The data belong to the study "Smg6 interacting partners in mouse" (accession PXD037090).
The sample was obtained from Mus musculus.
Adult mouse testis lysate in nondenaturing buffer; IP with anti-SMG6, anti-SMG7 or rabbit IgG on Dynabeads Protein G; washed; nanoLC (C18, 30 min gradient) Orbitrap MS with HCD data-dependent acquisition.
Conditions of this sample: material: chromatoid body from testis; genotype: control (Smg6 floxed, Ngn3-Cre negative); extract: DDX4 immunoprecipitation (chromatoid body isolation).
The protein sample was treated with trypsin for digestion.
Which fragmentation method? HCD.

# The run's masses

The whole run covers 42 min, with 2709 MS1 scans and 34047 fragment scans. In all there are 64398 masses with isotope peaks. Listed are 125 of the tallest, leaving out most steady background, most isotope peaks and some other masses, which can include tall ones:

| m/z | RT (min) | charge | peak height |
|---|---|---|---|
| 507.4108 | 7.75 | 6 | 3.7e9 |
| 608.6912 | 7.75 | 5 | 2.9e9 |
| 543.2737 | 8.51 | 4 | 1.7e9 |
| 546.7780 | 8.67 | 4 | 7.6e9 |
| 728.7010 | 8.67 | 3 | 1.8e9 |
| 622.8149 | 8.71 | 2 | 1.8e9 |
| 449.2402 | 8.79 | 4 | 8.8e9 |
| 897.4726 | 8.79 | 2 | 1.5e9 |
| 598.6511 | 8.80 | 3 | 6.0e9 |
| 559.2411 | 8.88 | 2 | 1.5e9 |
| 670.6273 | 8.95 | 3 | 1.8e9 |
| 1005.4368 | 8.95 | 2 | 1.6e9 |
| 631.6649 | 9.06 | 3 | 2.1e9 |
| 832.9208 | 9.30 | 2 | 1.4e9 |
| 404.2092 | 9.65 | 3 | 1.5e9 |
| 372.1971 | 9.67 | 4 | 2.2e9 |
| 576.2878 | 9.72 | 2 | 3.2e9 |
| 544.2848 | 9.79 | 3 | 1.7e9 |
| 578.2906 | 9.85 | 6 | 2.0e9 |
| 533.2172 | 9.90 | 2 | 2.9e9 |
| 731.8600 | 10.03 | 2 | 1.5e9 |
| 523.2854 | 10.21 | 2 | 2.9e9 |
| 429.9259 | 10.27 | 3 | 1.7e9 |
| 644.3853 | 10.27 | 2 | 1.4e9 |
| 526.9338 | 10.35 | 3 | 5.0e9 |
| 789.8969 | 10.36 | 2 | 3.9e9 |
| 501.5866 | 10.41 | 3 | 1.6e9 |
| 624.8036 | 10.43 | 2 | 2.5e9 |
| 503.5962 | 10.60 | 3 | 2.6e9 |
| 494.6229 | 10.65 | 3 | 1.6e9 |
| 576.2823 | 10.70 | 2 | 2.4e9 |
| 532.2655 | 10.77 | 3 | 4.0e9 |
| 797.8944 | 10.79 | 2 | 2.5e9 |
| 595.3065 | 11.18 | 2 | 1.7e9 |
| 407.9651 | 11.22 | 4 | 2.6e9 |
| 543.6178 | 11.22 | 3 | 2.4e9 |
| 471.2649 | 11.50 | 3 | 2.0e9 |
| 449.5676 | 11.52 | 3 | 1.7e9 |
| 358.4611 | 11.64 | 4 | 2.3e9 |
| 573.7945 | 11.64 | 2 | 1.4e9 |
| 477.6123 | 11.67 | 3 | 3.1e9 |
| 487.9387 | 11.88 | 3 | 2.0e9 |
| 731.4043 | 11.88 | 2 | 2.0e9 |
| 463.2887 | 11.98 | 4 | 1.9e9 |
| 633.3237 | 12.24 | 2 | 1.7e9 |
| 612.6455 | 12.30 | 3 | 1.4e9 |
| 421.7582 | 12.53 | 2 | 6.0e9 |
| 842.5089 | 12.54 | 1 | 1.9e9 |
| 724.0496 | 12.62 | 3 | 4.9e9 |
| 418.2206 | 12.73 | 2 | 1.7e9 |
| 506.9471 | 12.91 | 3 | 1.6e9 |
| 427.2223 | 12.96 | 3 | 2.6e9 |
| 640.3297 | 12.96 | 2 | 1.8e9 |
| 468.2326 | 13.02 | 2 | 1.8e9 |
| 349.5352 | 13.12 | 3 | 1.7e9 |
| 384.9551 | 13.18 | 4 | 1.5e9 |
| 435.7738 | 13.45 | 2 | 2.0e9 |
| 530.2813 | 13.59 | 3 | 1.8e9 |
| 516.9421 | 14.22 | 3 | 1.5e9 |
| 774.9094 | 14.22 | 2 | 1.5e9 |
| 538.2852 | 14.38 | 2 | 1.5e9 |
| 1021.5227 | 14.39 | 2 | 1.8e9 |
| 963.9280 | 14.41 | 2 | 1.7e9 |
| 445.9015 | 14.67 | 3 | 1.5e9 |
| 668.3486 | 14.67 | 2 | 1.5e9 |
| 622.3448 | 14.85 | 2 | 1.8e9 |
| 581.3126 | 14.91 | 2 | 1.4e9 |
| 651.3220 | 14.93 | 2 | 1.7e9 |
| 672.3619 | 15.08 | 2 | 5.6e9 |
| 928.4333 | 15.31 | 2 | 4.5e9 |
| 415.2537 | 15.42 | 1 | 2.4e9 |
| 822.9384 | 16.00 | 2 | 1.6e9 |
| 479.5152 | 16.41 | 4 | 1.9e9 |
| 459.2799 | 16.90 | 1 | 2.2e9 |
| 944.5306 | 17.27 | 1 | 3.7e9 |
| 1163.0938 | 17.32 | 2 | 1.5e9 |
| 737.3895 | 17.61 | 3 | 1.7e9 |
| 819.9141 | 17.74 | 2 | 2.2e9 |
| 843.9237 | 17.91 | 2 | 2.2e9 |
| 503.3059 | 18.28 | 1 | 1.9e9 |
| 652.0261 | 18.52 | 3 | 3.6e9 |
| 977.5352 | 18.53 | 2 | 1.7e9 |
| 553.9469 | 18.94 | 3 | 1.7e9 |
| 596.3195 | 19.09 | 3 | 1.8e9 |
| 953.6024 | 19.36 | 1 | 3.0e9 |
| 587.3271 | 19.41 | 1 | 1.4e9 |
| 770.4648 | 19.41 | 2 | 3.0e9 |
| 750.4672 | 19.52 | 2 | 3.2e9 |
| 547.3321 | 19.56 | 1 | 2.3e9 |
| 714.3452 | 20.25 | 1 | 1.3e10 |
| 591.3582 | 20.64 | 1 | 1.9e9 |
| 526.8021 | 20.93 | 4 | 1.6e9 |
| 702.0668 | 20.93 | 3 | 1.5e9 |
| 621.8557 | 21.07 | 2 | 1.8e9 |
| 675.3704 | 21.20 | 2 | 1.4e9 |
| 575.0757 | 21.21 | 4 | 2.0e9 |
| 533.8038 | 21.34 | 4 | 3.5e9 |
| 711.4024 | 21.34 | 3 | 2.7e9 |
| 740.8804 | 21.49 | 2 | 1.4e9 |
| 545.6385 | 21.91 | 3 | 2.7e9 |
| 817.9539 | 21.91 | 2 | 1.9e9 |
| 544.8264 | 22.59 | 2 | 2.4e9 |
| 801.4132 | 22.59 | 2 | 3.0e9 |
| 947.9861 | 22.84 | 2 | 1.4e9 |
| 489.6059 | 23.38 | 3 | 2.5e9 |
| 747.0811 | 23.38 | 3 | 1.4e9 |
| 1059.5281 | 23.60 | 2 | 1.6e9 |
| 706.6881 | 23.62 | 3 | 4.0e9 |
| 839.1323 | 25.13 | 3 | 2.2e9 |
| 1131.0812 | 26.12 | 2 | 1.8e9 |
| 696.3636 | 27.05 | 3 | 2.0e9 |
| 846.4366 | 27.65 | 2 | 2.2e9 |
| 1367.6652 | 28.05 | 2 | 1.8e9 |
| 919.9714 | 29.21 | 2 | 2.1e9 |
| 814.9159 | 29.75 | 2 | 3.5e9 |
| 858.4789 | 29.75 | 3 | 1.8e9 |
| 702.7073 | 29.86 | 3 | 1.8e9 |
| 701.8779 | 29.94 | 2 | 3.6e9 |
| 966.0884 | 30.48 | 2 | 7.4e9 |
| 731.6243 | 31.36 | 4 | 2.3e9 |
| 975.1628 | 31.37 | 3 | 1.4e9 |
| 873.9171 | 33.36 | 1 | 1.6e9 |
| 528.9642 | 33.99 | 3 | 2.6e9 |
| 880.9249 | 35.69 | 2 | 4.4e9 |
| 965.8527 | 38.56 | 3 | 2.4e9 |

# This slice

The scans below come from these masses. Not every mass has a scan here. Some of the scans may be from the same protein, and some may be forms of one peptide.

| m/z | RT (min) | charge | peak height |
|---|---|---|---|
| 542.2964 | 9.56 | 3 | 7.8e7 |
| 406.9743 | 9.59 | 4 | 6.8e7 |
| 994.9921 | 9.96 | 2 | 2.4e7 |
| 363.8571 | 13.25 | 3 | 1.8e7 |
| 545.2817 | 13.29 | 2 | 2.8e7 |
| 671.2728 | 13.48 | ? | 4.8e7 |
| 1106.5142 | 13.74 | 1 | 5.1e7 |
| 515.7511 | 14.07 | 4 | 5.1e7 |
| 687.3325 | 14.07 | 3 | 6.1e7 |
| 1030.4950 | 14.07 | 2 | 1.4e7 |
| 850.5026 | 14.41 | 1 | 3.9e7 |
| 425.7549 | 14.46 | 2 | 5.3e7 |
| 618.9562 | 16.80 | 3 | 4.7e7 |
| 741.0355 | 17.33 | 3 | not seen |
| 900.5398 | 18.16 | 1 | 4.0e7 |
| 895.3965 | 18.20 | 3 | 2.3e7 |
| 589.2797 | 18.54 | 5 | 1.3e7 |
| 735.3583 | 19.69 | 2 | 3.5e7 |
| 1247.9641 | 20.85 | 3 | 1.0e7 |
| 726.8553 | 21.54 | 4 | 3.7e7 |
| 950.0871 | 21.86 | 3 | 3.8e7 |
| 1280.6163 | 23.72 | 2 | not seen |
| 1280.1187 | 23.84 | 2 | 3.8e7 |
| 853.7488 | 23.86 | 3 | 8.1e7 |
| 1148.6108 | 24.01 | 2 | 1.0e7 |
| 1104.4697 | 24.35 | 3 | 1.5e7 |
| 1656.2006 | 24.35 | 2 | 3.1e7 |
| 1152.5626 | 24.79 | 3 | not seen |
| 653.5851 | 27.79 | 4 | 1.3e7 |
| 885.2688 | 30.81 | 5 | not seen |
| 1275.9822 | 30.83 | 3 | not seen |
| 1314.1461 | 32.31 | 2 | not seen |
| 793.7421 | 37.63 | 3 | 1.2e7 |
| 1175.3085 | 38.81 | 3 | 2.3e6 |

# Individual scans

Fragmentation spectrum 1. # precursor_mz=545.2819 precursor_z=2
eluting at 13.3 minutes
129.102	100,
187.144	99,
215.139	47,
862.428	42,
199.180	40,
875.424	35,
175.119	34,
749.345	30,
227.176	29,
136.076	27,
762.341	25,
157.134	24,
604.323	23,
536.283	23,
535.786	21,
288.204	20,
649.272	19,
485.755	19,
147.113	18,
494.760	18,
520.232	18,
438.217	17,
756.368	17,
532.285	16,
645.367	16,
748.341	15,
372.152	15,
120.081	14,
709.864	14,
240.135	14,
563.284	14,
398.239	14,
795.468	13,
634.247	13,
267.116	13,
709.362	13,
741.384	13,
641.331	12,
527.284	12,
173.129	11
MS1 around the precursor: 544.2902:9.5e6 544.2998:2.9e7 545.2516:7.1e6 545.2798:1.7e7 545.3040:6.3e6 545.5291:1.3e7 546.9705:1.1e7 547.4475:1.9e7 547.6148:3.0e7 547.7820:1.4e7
Possible sequences:
- TLLKDFHDT, 99%
Fragment matches:
187.144  a2
215.139  b2
875.424  y7
762.341  y6
536.283  prec-H2O++
485.755  b8++
494.760  y8++
438.217  y7++
372.152  y3
120.081  imm. F
634.247  y5

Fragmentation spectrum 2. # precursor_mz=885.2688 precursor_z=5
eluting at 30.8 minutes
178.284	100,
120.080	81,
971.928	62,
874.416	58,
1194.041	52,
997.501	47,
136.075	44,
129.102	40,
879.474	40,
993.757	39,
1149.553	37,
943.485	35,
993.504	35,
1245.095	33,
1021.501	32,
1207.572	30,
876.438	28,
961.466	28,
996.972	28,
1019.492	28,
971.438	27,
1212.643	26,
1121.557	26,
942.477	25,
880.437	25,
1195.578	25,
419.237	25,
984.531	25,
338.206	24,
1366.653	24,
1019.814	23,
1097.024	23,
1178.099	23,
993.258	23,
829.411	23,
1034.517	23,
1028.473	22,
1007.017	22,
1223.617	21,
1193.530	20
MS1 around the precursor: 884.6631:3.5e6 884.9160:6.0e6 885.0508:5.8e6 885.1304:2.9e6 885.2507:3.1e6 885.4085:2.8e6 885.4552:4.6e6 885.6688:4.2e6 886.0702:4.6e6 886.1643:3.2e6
Possible sequences: no reliable match

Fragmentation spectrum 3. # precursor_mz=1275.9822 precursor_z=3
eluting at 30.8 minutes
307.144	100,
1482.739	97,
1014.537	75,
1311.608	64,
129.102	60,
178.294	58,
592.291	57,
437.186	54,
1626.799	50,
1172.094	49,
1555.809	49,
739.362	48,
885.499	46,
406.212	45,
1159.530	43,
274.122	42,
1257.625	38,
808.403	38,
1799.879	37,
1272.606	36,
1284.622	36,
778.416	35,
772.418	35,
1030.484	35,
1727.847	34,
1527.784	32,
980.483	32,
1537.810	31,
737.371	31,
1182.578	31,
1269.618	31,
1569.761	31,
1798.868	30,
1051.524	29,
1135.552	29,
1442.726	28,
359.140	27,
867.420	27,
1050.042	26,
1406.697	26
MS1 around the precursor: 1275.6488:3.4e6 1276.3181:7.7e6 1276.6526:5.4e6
Possible sequences:
- KSELNSLLEGGEGKLPTC(cam)IATGSPIIEYQFWVC(cam)K as its M+1 isotope, 90%
Fragment matches:
307.144  y2
1482.739  y11
1014.537  b9
129.102  y1-H2O
592.291  y4
1626.799  y13
1172.094  b23++
1555.809  b15
739.362  y5
885.499  b8
406.212  y3
1159.530  y8
1257.625  b12
1799.879  y15 iso1
1272.606  y9
778.416  b15++
772.418  b7
1030.484  y7
1727.847  y14
1537.810  b15-H2O
1269.618  prec-H2O+++
1569.761  y12
1798.868  y15
1135.552  y19++
1442.726  b14
359.140  internal-PTC(cam)
867.420  y6
Likely co-fragmented peptide: LC(cam)YVALDFEQEMATAASSSSLEK, 2+, precursor 1275.58. Ions: b2 274.122, b3 437.186, y7 737.371, y8 808.403, y10 980.483, y11 1051.524, y13 1311.608

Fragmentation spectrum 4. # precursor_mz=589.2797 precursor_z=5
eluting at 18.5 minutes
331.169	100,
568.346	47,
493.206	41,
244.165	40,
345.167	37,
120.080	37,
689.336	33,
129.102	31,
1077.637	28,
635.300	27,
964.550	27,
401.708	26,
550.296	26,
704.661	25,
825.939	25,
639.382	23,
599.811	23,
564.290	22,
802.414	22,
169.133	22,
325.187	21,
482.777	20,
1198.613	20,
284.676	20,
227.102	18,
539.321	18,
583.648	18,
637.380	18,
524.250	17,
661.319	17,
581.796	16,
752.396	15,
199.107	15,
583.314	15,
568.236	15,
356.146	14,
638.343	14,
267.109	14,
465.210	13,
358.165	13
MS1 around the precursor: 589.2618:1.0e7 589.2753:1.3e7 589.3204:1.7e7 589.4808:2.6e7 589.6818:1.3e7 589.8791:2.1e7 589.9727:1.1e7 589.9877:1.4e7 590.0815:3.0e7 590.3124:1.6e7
Possible sequences:
- FMNKNPVGPGKYVFDIGC(cam)EQHGEYR, 60%
Fragment matches:
120.080  imm. F
635.300  b5
704.661  y18+++
524.250  y4
568.236  y9++
358.165  b6-NH3++

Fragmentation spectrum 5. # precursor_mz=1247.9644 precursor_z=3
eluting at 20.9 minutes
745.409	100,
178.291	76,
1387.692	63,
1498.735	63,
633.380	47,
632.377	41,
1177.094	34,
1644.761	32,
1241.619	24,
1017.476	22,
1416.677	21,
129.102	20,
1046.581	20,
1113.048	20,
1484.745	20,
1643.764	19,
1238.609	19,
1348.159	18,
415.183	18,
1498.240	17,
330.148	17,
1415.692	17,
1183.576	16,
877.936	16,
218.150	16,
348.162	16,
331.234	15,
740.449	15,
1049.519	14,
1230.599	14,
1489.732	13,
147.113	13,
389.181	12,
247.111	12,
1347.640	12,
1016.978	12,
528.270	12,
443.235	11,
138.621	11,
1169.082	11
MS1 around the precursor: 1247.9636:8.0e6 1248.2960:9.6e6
Possible sequences:
- KRGWVLGPNNYYSFASQQQKPEDSTIPSTELAK as its M+2 isotope, 85%
Fragment matches:
745.409  y7
1387.692  y13
1498.735  b26++ iso1
1177.094  b20++
1241.619  prec-NH3+++
129.102  y1-H2O
1046.581  y10
1113.048  b19++
415.183  internal-PSTE
1498.240  b26++
877.936  y16-NH3++
218.150  y2
331.234  y3
740.449  b6
1489.732  b26-NH3++
147.113  y1
528.270  internal-PSTEL

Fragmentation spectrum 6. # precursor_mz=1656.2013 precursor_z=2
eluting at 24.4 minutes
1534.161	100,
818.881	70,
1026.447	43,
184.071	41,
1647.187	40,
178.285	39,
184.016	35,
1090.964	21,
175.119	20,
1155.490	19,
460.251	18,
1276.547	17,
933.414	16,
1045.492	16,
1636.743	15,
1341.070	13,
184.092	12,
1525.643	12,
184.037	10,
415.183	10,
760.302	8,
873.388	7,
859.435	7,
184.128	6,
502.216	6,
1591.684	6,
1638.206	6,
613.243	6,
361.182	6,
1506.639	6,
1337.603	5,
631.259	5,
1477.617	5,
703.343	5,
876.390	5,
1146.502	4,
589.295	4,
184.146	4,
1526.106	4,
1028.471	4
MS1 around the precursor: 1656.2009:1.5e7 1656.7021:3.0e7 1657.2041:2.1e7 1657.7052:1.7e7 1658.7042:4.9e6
Possible sequences:
- (ac)-SDLGSEELEEEGENDLGEYEGERNEVGER, 99%
Fragment matches:
1534.161  y27++
818.881  y14++
1026.447  y18++
1647.187  prec-H2O++
1090.964  y19++
175.119  y1
1155.490  y20++
460.251  y4
1276.547  y22++
933.414  y16++
1045.492  y9
1636.743  y14
1341.070  y23++
1525.643  y27-NH3++
415.183  b4
760.302  b7
873.388  b8
859.435  y7
502.216  b5
1591.684  y28++
613.243  b6-H2O
361.182  y3
1506.639  y13-NH3
1337.603  y11
631.259  b6
1477.617  y26++
703.343  y6
876.390  y15++
1146.502  y20-H2O++
589.295  y5
1028.471  y9-NH3

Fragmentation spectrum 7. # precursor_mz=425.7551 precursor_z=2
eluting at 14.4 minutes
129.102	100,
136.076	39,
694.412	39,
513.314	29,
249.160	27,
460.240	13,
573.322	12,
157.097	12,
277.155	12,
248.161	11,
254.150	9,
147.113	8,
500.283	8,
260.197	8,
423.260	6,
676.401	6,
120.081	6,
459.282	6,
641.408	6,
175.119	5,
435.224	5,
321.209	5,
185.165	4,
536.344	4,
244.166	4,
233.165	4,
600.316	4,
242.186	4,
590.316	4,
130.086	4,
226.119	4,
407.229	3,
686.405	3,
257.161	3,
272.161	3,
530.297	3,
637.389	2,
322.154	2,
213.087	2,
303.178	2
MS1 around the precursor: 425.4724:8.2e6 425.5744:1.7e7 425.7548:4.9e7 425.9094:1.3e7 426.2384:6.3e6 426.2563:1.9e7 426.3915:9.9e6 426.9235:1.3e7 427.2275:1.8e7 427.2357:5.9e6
Possible sequences:
- GVGTLYLK, 99%
Fragment matches:
129.102  a2
136.076  imm. Y
694.412  y6
249.160  internal-LY-CO
157.097  b2
277.155  internal-LY
254.150  internal-GTL-H2O
147.113  y1
260.197  y2
423.260  y3
676.401  y6-H2O
435.224  internal-GTLY
536.344  y4
242.186  y2-H2O
130.086  y1-NH3
272.161  internal-GTL
637.389  y5

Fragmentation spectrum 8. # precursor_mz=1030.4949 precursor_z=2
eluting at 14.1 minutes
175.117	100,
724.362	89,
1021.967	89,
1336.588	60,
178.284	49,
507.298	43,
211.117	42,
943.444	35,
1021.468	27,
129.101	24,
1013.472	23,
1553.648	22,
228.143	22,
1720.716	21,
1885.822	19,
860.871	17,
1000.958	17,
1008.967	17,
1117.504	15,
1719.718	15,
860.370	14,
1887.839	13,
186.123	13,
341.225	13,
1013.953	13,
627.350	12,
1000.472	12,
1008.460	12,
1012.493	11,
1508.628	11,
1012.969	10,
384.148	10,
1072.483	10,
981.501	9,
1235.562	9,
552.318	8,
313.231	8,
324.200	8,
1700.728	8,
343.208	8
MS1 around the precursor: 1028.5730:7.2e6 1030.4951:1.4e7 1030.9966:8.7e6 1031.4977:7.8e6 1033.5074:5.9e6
Possible sequences:
- ARLPNGDTYEGSYEFGKR, 99%
Fragment matches:
175.117  y1
724.362  b7
1021.967  prec-NH3++
1336.588  y11
507.298  y4
211.117  b2-NH3
943.444  y8
1021.468  prec-H2O++
1553.648  b14
228.143  b2
1720.716  y15 iso1
1885.822  b17
860.871  y15++ iso1
1117.504  b10
1719.718  y15
860.370  y15++
186.123  internal-GK
341.225  b3
1508.628  y13
384.148  internal-PNGD
1072.483  y9
1235.562  y10
552.318  b5
313.231  a3
324.200  b3-NH3
1700.728  b15
343.208  y3-NH3

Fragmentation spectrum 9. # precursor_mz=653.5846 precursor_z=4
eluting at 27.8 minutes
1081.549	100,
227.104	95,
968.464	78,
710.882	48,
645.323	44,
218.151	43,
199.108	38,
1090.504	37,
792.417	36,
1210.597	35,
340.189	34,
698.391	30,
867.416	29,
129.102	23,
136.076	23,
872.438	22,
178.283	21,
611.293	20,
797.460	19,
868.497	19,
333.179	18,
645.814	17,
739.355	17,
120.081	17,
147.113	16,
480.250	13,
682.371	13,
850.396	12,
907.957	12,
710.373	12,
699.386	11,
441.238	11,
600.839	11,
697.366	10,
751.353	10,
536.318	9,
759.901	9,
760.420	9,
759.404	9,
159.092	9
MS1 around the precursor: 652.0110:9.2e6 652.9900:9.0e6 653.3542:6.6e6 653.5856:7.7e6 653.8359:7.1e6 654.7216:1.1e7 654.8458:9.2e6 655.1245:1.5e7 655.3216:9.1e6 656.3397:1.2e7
Possible sequences:
- IRADIEVAC(cam)YGYEGIDAVKEALR, 90%
Fragment matches:
710.882  y13++
792.417  y14++
1210.597  b22-NH3++
698.391  b6
136.076  imm. Y
872.438  y15++
797.460  b7
868.497  b8
682.371  y12++
907.957  y16++
600.839  y11++
536.318  y10++

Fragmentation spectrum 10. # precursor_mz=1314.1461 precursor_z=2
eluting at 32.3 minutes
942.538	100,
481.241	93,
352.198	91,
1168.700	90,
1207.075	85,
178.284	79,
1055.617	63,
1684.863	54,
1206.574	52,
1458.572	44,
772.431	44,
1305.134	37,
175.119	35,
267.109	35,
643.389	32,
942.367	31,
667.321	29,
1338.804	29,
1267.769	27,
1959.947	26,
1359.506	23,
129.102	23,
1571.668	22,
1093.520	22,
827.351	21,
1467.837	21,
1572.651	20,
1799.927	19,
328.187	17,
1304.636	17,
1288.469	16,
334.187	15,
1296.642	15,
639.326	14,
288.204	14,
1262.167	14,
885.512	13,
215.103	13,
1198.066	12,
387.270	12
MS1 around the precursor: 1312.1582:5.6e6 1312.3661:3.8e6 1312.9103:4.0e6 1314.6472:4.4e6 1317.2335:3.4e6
Possible sequences:
- TLHEWC(cam)DGC(cam)EAVLLGIEQQVLR as its M+1 isotope, 99%
Fragment matches:
942.538  y8
481.241  b4
352.198  b3
1168.700  y10
1207.075  y20++ iso1
1055.617  y9
1206.574  y20++
1458.572  b12
772.431  y6
1305.134  prec-NH3++
175.119  y1
267.109  internal-HE
643.389  y5
942.367  b7
667.321  b5
1338.804  y12
1267.769  y11
1959.947  y17
1359.506  b11
1571.668  b13
827.351  b6
1467.837  y13
1799.927  y16
1304.636  prec-H2O++
1288.469  b10
334.187  b3-H2O
639.326  a5
288.204  y2
885.512  y7
1198.066  y20-NH3++
387.270  y3

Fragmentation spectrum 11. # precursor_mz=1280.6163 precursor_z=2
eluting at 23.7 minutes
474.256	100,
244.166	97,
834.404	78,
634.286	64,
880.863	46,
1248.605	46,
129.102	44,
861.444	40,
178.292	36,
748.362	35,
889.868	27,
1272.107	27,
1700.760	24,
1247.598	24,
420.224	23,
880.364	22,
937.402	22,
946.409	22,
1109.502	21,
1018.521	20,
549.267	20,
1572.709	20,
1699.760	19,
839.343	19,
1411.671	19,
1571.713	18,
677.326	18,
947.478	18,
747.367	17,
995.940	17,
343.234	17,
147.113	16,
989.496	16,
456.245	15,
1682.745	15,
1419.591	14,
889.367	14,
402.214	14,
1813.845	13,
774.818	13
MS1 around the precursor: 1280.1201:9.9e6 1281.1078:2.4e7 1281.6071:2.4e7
Possible sequences:
- AGKYEQAIQC(cam)YTEAISLC(cam)PTEK, 90%
Fragment matches:
474.256  y4
834.404  y7
634.286  y5
1248.605  y11
129.102  y1-H2O
861.444  b8
748.362  b7
1272.107  prec-NH3++
1700.760  y14 iso1
420.224  b4
1018.521  y9
549.267  b5
1572.709  y13 iso1
1699.760  y14
1411.671  y12
1571.713  y13
677.326  b6
947.478  y8
747.367  y6
147.113  y1
989.496  b9
456.245  y4-H2O
1682.745  y14-NH3
402.214  b4-H2O
1813.845  b16

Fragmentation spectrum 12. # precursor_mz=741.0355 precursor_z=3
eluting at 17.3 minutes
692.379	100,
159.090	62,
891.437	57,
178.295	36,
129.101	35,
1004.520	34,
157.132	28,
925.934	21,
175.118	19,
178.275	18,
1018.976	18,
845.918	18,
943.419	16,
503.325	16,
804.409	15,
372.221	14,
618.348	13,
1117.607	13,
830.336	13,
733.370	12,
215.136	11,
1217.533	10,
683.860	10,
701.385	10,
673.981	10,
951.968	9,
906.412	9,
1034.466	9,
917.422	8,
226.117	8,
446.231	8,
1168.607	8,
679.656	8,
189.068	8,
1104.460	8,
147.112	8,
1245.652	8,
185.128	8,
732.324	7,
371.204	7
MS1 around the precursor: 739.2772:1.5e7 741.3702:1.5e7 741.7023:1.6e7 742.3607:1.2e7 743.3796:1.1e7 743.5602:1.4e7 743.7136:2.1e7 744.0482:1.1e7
Possible sequences:
- ALWC(cam)SDDKQILSADDKTVR, 99%
Fragment matches:
159.090  imm. W
891.437  y8
1004.520  y9
157.132  a2
925.934  y16++
175.118  y1
1018.976  y17++
845.918  y15++
503.325  y4
804.409  y7
618.348  y5
1117.607  y10
733.370  y6
1217.533  b10
917.422  y16-NH3++
446.231  y8++
679.656  y17+++
1104.460  b9
1245.652  y11
185.128  b2
371.204  b3

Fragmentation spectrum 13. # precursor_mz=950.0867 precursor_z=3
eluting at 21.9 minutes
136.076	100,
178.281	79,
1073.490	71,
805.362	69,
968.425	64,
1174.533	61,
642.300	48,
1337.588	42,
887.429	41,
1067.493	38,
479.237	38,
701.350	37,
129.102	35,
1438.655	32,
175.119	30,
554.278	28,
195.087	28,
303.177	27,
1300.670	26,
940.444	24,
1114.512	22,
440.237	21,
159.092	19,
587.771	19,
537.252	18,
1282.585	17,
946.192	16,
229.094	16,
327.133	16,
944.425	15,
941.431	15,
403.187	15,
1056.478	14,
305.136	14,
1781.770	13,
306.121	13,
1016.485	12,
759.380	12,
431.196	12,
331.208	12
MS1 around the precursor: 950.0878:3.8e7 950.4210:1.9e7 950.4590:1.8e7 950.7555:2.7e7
Possible sequences:
- HGQGVYYYVNNDTYTGEWFNHQR, 99%
Fragment matches:
136.076  imm. Y
1073.490  y8
805.362  b7
968.425  b8
1174.533  y9
642.300  b6
1337.588  y10
887.429  y6
1067.493  b9
479.237  b5
701.350  y5
1438.655  y11
175.119  y1
554.278  y4
195.087  b2
303.177  y2
440.237  y3
159.092  imm. W
587.771  y9++
537.252  y8++
229.094  internal-NN
327.133  internal-YY
944.425  prec-NH3+++
403.187  b7++
1056.478  y8-NH3
305.136  b3-H2O
1781.770  y14
306.121  b3-NH3
1016.485  y7

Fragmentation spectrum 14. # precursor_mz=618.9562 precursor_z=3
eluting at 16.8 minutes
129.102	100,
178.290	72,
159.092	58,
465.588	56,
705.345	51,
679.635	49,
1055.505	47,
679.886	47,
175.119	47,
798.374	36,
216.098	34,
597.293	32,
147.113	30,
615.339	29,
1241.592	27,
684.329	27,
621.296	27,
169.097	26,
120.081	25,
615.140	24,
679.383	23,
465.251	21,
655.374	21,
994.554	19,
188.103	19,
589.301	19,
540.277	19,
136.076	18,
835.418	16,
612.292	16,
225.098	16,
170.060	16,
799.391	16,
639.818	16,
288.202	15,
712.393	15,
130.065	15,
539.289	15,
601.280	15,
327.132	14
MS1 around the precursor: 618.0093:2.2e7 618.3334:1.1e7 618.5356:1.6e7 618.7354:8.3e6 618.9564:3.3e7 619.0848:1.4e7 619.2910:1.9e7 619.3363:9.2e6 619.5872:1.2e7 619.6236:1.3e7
Possible sequences:
- NTETPAWGSLNSGPMHR, 99%
Fragment matches:
159.092  imm. W
705.345  y13++
1055.505  y10
175.119  y1
798.374  y7
216.098  b2
597.293  y5
1241.592  y11
684.329  y6
621.296  y11++
188.103  a2
540.277  y4
612.292  y11-H2O++
327.132  b3-H2O

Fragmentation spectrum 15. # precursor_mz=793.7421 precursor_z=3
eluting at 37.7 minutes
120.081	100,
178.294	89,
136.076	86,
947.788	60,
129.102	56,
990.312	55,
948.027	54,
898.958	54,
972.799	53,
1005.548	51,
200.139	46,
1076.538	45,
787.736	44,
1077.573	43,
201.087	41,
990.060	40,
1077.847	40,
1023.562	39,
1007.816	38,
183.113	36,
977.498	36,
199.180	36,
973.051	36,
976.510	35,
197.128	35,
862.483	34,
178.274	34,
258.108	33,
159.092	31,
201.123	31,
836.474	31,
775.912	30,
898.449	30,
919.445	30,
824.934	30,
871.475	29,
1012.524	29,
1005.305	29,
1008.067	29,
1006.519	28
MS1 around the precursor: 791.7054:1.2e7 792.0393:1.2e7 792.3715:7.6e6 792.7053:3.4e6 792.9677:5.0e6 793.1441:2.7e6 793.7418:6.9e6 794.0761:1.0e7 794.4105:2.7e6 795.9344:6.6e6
Possible sequences:
- QVEAGVFVTMEMVKDALDQLR, 60%
Fragment matches:
120.081  imm. F
898.958  y15++ iso1
200.139  a2
1076.538  y19++
787.736  prec-H2O+++
976.510  y17++
898.449  y15++
824.934  y14++

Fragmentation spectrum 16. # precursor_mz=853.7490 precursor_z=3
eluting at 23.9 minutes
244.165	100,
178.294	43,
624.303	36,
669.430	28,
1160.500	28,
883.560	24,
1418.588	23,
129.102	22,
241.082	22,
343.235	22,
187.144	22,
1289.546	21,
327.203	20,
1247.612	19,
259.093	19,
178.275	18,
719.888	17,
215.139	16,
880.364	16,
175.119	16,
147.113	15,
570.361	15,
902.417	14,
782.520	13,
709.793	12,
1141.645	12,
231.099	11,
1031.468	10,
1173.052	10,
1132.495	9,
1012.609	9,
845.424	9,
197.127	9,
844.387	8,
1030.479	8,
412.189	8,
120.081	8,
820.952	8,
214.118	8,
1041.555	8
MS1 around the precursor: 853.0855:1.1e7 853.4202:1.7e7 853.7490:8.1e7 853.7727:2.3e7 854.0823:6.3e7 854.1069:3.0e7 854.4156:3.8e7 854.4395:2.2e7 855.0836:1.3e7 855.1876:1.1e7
Possible sequences:
- LTDTERGEEEEEEETLVNIVPK, 99%
Fragment matches:
244.165  y2
669.430  y6
1160.500  b10
883.560  y8
1418.588  b12
129.102  y1-H2O
241.082  internal-EE-H2O
343.235  y3
187.144  a2
1289.546  b11
327.203  internal-LVN
259.093  internal-EE
215.139  b2
880.364  b15-H2O++
147.113  y1
570.361  y5
902.417  b8
782.520  y7
709.793  b12++
1141.645  y10
231.099  internal-TE
1031.468  b9
1173.052  y20++
1012.609  y9
197.127  b2-H2O
214.118  internal-VN

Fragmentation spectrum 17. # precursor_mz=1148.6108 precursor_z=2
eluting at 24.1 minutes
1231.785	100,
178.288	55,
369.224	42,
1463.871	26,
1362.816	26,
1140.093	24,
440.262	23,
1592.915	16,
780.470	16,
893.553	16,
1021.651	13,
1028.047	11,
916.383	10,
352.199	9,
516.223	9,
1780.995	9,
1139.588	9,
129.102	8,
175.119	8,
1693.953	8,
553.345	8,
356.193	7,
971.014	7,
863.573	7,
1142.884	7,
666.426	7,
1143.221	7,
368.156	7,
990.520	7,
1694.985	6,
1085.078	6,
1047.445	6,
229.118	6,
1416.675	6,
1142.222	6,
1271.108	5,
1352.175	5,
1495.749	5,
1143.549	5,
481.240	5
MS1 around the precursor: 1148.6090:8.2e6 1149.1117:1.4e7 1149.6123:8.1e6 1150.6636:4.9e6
Possible sequences:
- AGLNC(cam)STETMPIKINLIAPPR, 99%
Fragment matches:
1231.785  y11
369.224  y3
1463.871  y13
1362.816  y12
1140.093  prec-NH3++
440.262  y4
1592.915  y14
780.470  y7
893.553  y8
1021.651  y9
1028.047  y18++
916.383  b9-H2O
352.199  y3-NH3
516.223  b5
1780.995  y16
175.119  y1
1693.953  y15
553.345  y5
356.193  b4
971.014  y17++
666.426  y6

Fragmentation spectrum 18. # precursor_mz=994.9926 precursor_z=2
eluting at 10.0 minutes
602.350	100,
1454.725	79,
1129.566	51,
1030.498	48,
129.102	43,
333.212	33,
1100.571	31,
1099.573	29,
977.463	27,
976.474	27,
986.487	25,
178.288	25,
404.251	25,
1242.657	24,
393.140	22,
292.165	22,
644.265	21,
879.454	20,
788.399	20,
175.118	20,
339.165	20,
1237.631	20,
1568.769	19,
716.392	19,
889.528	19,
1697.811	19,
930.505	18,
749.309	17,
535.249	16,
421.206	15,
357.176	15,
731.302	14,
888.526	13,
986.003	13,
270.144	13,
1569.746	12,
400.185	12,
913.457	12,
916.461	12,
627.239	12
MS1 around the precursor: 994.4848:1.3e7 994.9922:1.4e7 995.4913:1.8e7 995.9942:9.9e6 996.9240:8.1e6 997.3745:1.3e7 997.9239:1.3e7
Possible sequences:
- YKENPDIVNQSQQAQAR, 99%
Fragment matches:
1454.725  y13
1129.566  y10
1030.498  y9
1242.657  y11
292.165  b2
788.399  y7
175.118  y1
1568.769  y14
1697.811  y15
535.249  b4
421.206  b3
913.457  y16++
916.461  y8

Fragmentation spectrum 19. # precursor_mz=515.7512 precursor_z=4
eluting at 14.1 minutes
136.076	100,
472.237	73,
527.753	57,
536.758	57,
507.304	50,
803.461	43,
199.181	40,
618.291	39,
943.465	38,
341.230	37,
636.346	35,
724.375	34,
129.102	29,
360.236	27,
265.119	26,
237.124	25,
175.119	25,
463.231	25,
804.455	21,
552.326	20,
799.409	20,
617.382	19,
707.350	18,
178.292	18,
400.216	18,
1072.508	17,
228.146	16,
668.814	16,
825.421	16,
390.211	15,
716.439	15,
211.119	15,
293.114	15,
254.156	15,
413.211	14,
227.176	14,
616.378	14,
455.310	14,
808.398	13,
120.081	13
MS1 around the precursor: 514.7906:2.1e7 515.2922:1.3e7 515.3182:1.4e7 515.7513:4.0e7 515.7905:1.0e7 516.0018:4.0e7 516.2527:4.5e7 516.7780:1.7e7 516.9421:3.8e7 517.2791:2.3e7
Same neutral mass as scan 8, in a different charge state and at about the same time. Shared peaks include that scan's b2, b3, b5, b7, y1, y4 and y8.
Possible sequences:
- ARLPNGDTYEGSYEFGKR, 99%
Fragment matches:
136.076  imm. Y
472.237  y8++
527.753  y9-H2O++
536.758  y9++
507.304  y4
618.291  y10++
943.465  y8
341.230  b3
636.346  y5
724.375  b7
360.236  y3
265.119  internal-TY
237.124  internal-TY-CO
175.119  y1
463.231  y8-H2O++
552.326  b5
799.409  y6
707.350  b7-NH3
1072.508  y9
228.146  b2
668.814  y11++
825.421  b8
211.119  b2-NH3
293.114  internal-YE
254.156  y4++
413.211  b8++
808.398  b8-NH3
120.081  imm. F

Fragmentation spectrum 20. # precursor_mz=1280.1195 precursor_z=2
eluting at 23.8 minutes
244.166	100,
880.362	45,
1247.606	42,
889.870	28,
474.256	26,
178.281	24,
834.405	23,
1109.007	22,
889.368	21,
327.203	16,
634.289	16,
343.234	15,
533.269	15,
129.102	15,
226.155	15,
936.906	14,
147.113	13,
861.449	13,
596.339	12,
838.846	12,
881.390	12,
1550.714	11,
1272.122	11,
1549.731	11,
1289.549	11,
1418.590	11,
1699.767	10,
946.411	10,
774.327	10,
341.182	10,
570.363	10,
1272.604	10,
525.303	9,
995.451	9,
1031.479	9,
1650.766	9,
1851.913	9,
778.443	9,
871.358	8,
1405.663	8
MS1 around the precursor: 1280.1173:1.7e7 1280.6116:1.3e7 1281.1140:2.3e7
The same neutral mass as scan 16, in a different charge state and at about the same time. Shared peaks include that scan's b9, b11, b12, y1, y2, y3 and y5.
Possible sequences:
- LTDTERGEEEEEEETLVNIVPK, 90%
Fragment matches:
244.166  y2
880.362  b15-H2O++
889.870  b15++ iso1
1109.007  b19++
889.368  b15++
327.203  internal-LVN
343.234  y3
129.102  y1-H2O
226.155  y2-H2O
936.906  b16-H2O++
147.113  y1
838.846  b14++
1289.549  b11
1418.590  b12
774.327  b13++
570.363  y5
995.451  b17++
1031.479  b9
Likely co-fragmented peptide: TPAALAALSLTGSGTPPTAANYPSSSR, 2+, precursor 1280.16. Ions: b4 341.182, b6 525.303, y5 533.269, b7 596.339, y12 1247.606, y16 1549.731, y17 1650.766

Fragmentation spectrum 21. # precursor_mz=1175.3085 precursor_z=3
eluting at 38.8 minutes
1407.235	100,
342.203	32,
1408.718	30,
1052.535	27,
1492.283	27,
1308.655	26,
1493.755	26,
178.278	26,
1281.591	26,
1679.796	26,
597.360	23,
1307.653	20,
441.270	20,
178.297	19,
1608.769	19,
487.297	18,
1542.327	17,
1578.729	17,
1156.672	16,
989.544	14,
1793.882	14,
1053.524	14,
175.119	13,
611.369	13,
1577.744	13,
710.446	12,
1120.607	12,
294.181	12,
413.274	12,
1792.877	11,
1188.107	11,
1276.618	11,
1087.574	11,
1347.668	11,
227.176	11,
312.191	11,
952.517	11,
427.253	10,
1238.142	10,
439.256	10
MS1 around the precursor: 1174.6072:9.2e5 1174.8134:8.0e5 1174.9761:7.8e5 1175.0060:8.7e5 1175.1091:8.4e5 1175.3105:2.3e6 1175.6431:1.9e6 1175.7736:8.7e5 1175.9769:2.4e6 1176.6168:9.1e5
Possible sequences:
- LLDVVGLPELVIQLATSAITEAGDDWKSQATLR as its M+1 isotope, 90%
Fragment matches:
1407.235  y26++
342.203  b3
1492.283  y28++
597.360  b6
441.270  b4
989.544  y8
175.119  y1
1577.744  y14
710.446  b7
413.274  a4
1188.107  y22++
1276.618  y11
1087.574  y9-NH3
1347.668  y12
227.176  b2
427.253  internal-LDVV
439.256  internal-PELV

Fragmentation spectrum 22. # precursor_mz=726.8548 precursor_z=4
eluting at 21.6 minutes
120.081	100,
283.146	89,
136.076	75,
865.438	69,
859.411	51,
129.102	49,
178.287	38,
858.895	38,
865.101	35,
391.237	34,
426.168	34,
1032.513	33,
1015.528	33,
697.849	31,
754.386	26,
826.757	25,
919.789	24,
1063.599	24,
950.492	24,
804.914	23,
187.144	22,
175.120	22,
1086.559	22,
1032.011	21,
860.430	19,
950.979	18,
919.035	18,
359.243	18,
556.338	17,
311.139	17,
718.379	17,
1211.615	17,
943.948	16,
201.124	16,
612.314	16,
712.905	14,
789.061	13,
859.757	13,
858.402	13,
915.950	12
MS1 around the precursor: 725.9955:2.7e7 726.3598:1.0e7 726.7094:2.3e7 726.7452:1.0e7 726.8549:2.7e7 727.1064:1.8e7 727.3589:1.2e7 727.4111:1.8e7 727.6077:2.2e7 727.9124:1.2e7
Possible sequences:
- FYDLSSKYYQTIGNHASYYKDALR as its M+1 isotope, 95%
Fragment matches:
120.081  imm. F
283.146  a2
136.076  imm. Y
865.438  y22+++ iso1
865.101  y22+++
426.168  b3
1032.513  y17++ iso1
1015.528  y8
697.849  y12++
754.386  y13++
826.757  y21+++
804.914  y14++
175.120  y1
1086.559  y9
1032.011  y17++
860.430  y15-NH3++
359.243  y3
311.139  b2
201.124  internal-LS
612.314  y10++
789.061  y20+++

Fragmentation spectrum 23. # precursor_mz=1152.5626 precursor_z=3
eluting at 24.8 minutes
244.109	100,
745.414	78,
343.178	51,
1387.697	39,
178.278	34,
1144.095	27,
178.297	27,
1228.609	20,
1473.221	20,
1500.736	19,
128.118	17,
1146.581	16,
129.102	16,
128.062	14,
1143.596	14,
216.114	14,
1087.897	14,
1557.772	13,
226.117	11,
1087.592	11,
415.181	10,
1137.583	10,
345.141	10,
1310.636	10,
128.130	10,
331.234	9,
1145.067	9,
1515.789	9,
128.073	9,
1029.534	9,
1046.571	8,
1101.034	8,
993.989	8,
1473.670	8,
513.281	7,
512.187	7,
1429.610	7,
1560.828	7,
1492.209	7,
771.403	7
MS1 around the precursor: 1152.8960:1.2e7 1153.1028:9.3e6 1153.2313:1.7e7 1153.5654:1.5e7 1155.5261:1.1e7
Possible sequences:
- GWVLGPNNYYSFASQQQKPEDSTIPSTELAK, 90%
Fragment matches:
244.109  b2
745.414  y7
343.178  b3
1387.697  y13
1500.736  y27++
1146.581  y21++
129.102  y1-H2O
1143.596  y11-H2O
216.114  a2
415.181  internal-PSTE
1137.583  y21-H2O++
331.234  y3
1515.789  y14
1029.534  y19++
1046.571  y10
993.989  y18++
513.281  b5
1492.209  y27-NH3++

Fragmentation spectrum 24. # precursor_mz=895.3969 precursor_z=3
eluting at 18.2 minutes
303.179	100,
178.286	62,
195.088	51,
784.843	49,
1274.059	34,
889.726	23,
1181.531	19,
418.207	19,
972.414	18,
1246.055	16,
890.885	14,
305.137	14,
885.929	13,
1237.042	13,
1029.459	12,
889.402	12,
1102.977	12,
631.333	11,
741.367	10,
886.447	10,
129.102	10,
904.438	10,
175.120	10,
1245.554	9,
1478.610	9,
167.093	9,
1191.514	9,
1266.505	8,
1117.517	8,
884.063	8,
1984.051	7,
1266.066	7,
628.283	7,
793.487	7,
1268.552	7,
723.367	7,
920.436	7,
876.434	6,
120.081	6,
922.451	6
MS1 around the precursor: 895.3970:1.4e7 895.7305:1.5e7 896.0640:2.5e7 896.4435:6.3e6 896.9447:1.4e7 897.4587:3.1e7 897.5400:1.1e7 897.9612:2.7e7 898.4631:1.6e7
Possible sequences:
- HGQGTFIYPDGSRYEGEWADDQR, 90%
Fragment matches:
303.179  y2
195.088  b2
784.843  y13++
1274.059  y22++
889.726  prec-NH3+++
1181.531  y20++
418.207  y3
972.414  y16++
1246.055  y21++ iso1
890.885  y15++
305.137  b3-H2O
1237.042  y21-NH3++
889.402  prec-H2O+++
741.367  b7
904.438  b8
175.120  y1
1245.554  y21++
167.093  a2
1191.514  b21++
628.283  b6
723.367  b7-H2O
876.434  a8
120.081  imm. F

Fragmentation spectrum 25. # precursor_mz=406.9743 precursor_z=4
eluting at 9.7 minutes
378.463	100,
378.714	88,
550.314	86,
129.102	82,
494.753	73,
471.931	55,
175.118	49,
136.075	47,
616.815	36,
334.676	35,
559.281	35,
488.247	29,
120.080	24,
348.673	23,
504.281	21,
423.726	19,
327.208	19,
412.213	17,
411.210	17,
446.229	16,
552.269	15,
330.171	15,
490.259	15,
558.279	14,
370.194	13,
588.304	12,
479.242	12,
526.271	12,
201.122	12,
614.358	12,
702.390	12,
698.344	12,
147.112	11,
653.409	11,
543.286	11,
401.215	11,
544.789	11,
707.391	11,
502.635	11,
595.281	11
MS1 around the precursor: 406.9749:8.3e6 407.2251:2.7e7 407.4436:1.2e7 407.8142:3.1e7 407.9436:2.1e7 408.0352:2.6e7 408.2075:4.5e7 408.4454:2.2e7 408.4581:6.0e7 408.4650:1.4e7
Possible sequences:
- GGPGEKPQEVLTTRR, 90%
Fragment matches:
378.463  y13++++
378.714  y13++++ iso1
550.314  y9++
471.931  y12+++
175.118  y1
504.281  y13+++
588.304  b12-H2O++
614.358  y10++
707.391  y12++

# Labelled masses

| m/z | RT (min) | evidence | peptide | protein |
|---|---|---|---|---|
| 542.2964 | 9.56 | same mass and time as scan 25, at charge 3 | GGPGEKPQEVLTTRR | Nup50l |
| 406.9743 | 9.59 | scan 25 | GGPGEKPQEVLTTRR | Nup50l |
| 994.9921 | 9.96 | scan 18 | YKENPDIVNQSQQAQAR | Arih2 |
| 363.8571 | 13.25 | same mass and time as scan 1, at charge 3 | TLLKDFHDT | Arih2 |
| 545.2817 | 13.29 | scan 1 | TLLKDFHDT | Arih2 |
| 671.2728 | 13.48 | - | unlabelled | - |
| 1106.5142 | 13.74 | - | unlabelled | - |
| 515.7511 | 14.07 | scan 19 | ARLPNGDTYEGSYEFGKR | Rsph1 |
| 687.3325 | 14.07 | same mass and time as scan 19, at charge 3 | ARLPNGDTYEGSYEFGKR | Rsph1 |
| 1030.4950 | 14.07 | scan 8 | ARLPNGDTYEGSYEFGKR | Rsph1 |
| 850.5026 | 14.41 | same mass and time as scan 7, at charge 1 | GVGTLYLK | Nup50l |
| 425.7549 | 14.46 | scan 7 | GVGTLYLK | Nup50l |
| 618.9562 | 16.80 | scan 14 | NTETPAWGSLNSGPMHR | Nup50l |
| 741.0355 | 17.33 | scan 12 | ALWC(cam)SDDKQILSADDKTVR | Strap |
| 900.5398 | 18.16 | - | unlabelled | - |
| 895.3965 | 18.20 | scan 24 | HGQGTFIYPDGSRYEGEWADDQR | Rsph1 |
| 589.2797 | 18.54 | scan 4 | FMNKNPVGPGKYVFDIGC(cam)EQHGEYR (uncertain) | Rsph1, if the peptide is right |
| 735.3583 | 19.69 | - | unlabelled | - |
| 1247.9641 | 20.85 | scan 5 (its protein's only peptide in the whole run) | KRGWVLGPNNYYSFASQQQKPEDSTIPSTELAK as its M+2 isotope | Psmd8 (rests on one peptide) |
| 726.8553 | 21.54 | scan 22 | FYDLSSKYYQTIGNHASYYKDALR as its M+1 isotope | Psmd13 |
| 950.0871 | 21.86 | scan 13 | HGQGVYYYVNNDTYTGEWFNHQR | Rsph1 |
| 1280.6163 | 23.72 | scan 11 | AGKYEQAIQC(cam)YTEAISLC(cam)PTEK | Tomm70 |
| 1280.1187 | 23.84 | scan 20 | LTDTERGEEEEEEETLVNIVPK | Rsph1 |
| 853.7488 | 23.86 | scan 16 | LTDTERGEEEEEEETLVNIVPK | Rsph1 |
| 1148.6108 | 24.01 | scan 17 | AGLNC(cam)STETMPIKINLIAPPR | Eif2s1 |
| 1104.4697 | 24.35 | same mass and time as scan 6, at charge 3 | (ac)-SDLGSEELEEEGENDLGEYEGERNEVGER | Rsph1 |
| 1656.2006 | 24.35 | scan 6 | (ac)-SDLGSEELEEEGENDLGEYEGERNEVGER | Rsph1 |
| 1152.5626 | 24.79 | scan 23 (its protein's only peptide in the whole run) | GWVLGPNNYYSFASQQQKPEDSTIPSTELAK | Psmd8 (rests on one peptide) |
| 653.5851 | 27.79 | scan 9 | IRADIEVAC(cam)YGYEGIDAVKEALR | Eif2s1 |
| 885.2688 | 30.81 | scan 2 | unlabelled | - |
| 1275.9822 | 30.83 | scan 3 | KSELNSLLEGGEGKLPTC(cam)IATGSPIIEYQFWVC(cam)K as its M+1 isotope | Wdr35 |
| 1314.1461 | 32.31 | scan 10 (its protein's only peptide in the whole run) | TLHEWC(cam)DGC(cam)EAVLLGIEQQVLR as its M+1 isotope | Cops7b (rests on one peptide) |
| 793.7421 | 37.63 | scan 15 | QVEAGVFVTMEMVKDALDQLR (uncertain) | Cfap298, if the peptide is right |
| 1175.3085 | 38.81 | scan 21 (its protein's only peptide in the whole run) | LLDVVGLPELVIQLATSAITEAGDDWKSQATLR as its M+1 isotope | Nup160 (rests on one peptide) |

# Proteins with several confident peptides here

- Scans 1 and 18: 2 peptides of E3 ubiquitin-protein ligase ARIH2 (Arih2, Q9Z1K6). These scans cover residues 342-358 and 484-492 of its 492 residues.
- Scans 5 and 23: 2 peptides of 26S proteasome non-ATPase regulatory subunit 8 (Psmd8, Q9CX56). These scans cover residues 308-340 of its 353 residues.
- Scans 6, 8, 13, 16, 19, 20 and 24: 5 peptides of Radial spoke head 1 homolog (Rsph1, Q8VIG3). These scans cover residues 2-30, 36-53, 77-122 and 188-209 of its 301 residues. Scan 4 may belong here too.
- Scans 7, 14 and 25: 3 peptides of Nuclear pore complex protein Nup50 (Nup50l, Q3V2K7). These scans cover residues 73-87, 254-270 and 350-357 of its 440 residues.
- Scans 9 and 17: 2 peptides of Eukaryotic translation initiation factor 2 subunit 1 (Eif2s1, Q6ZWX6). These scans cover residues 191-234 of its 315 residues.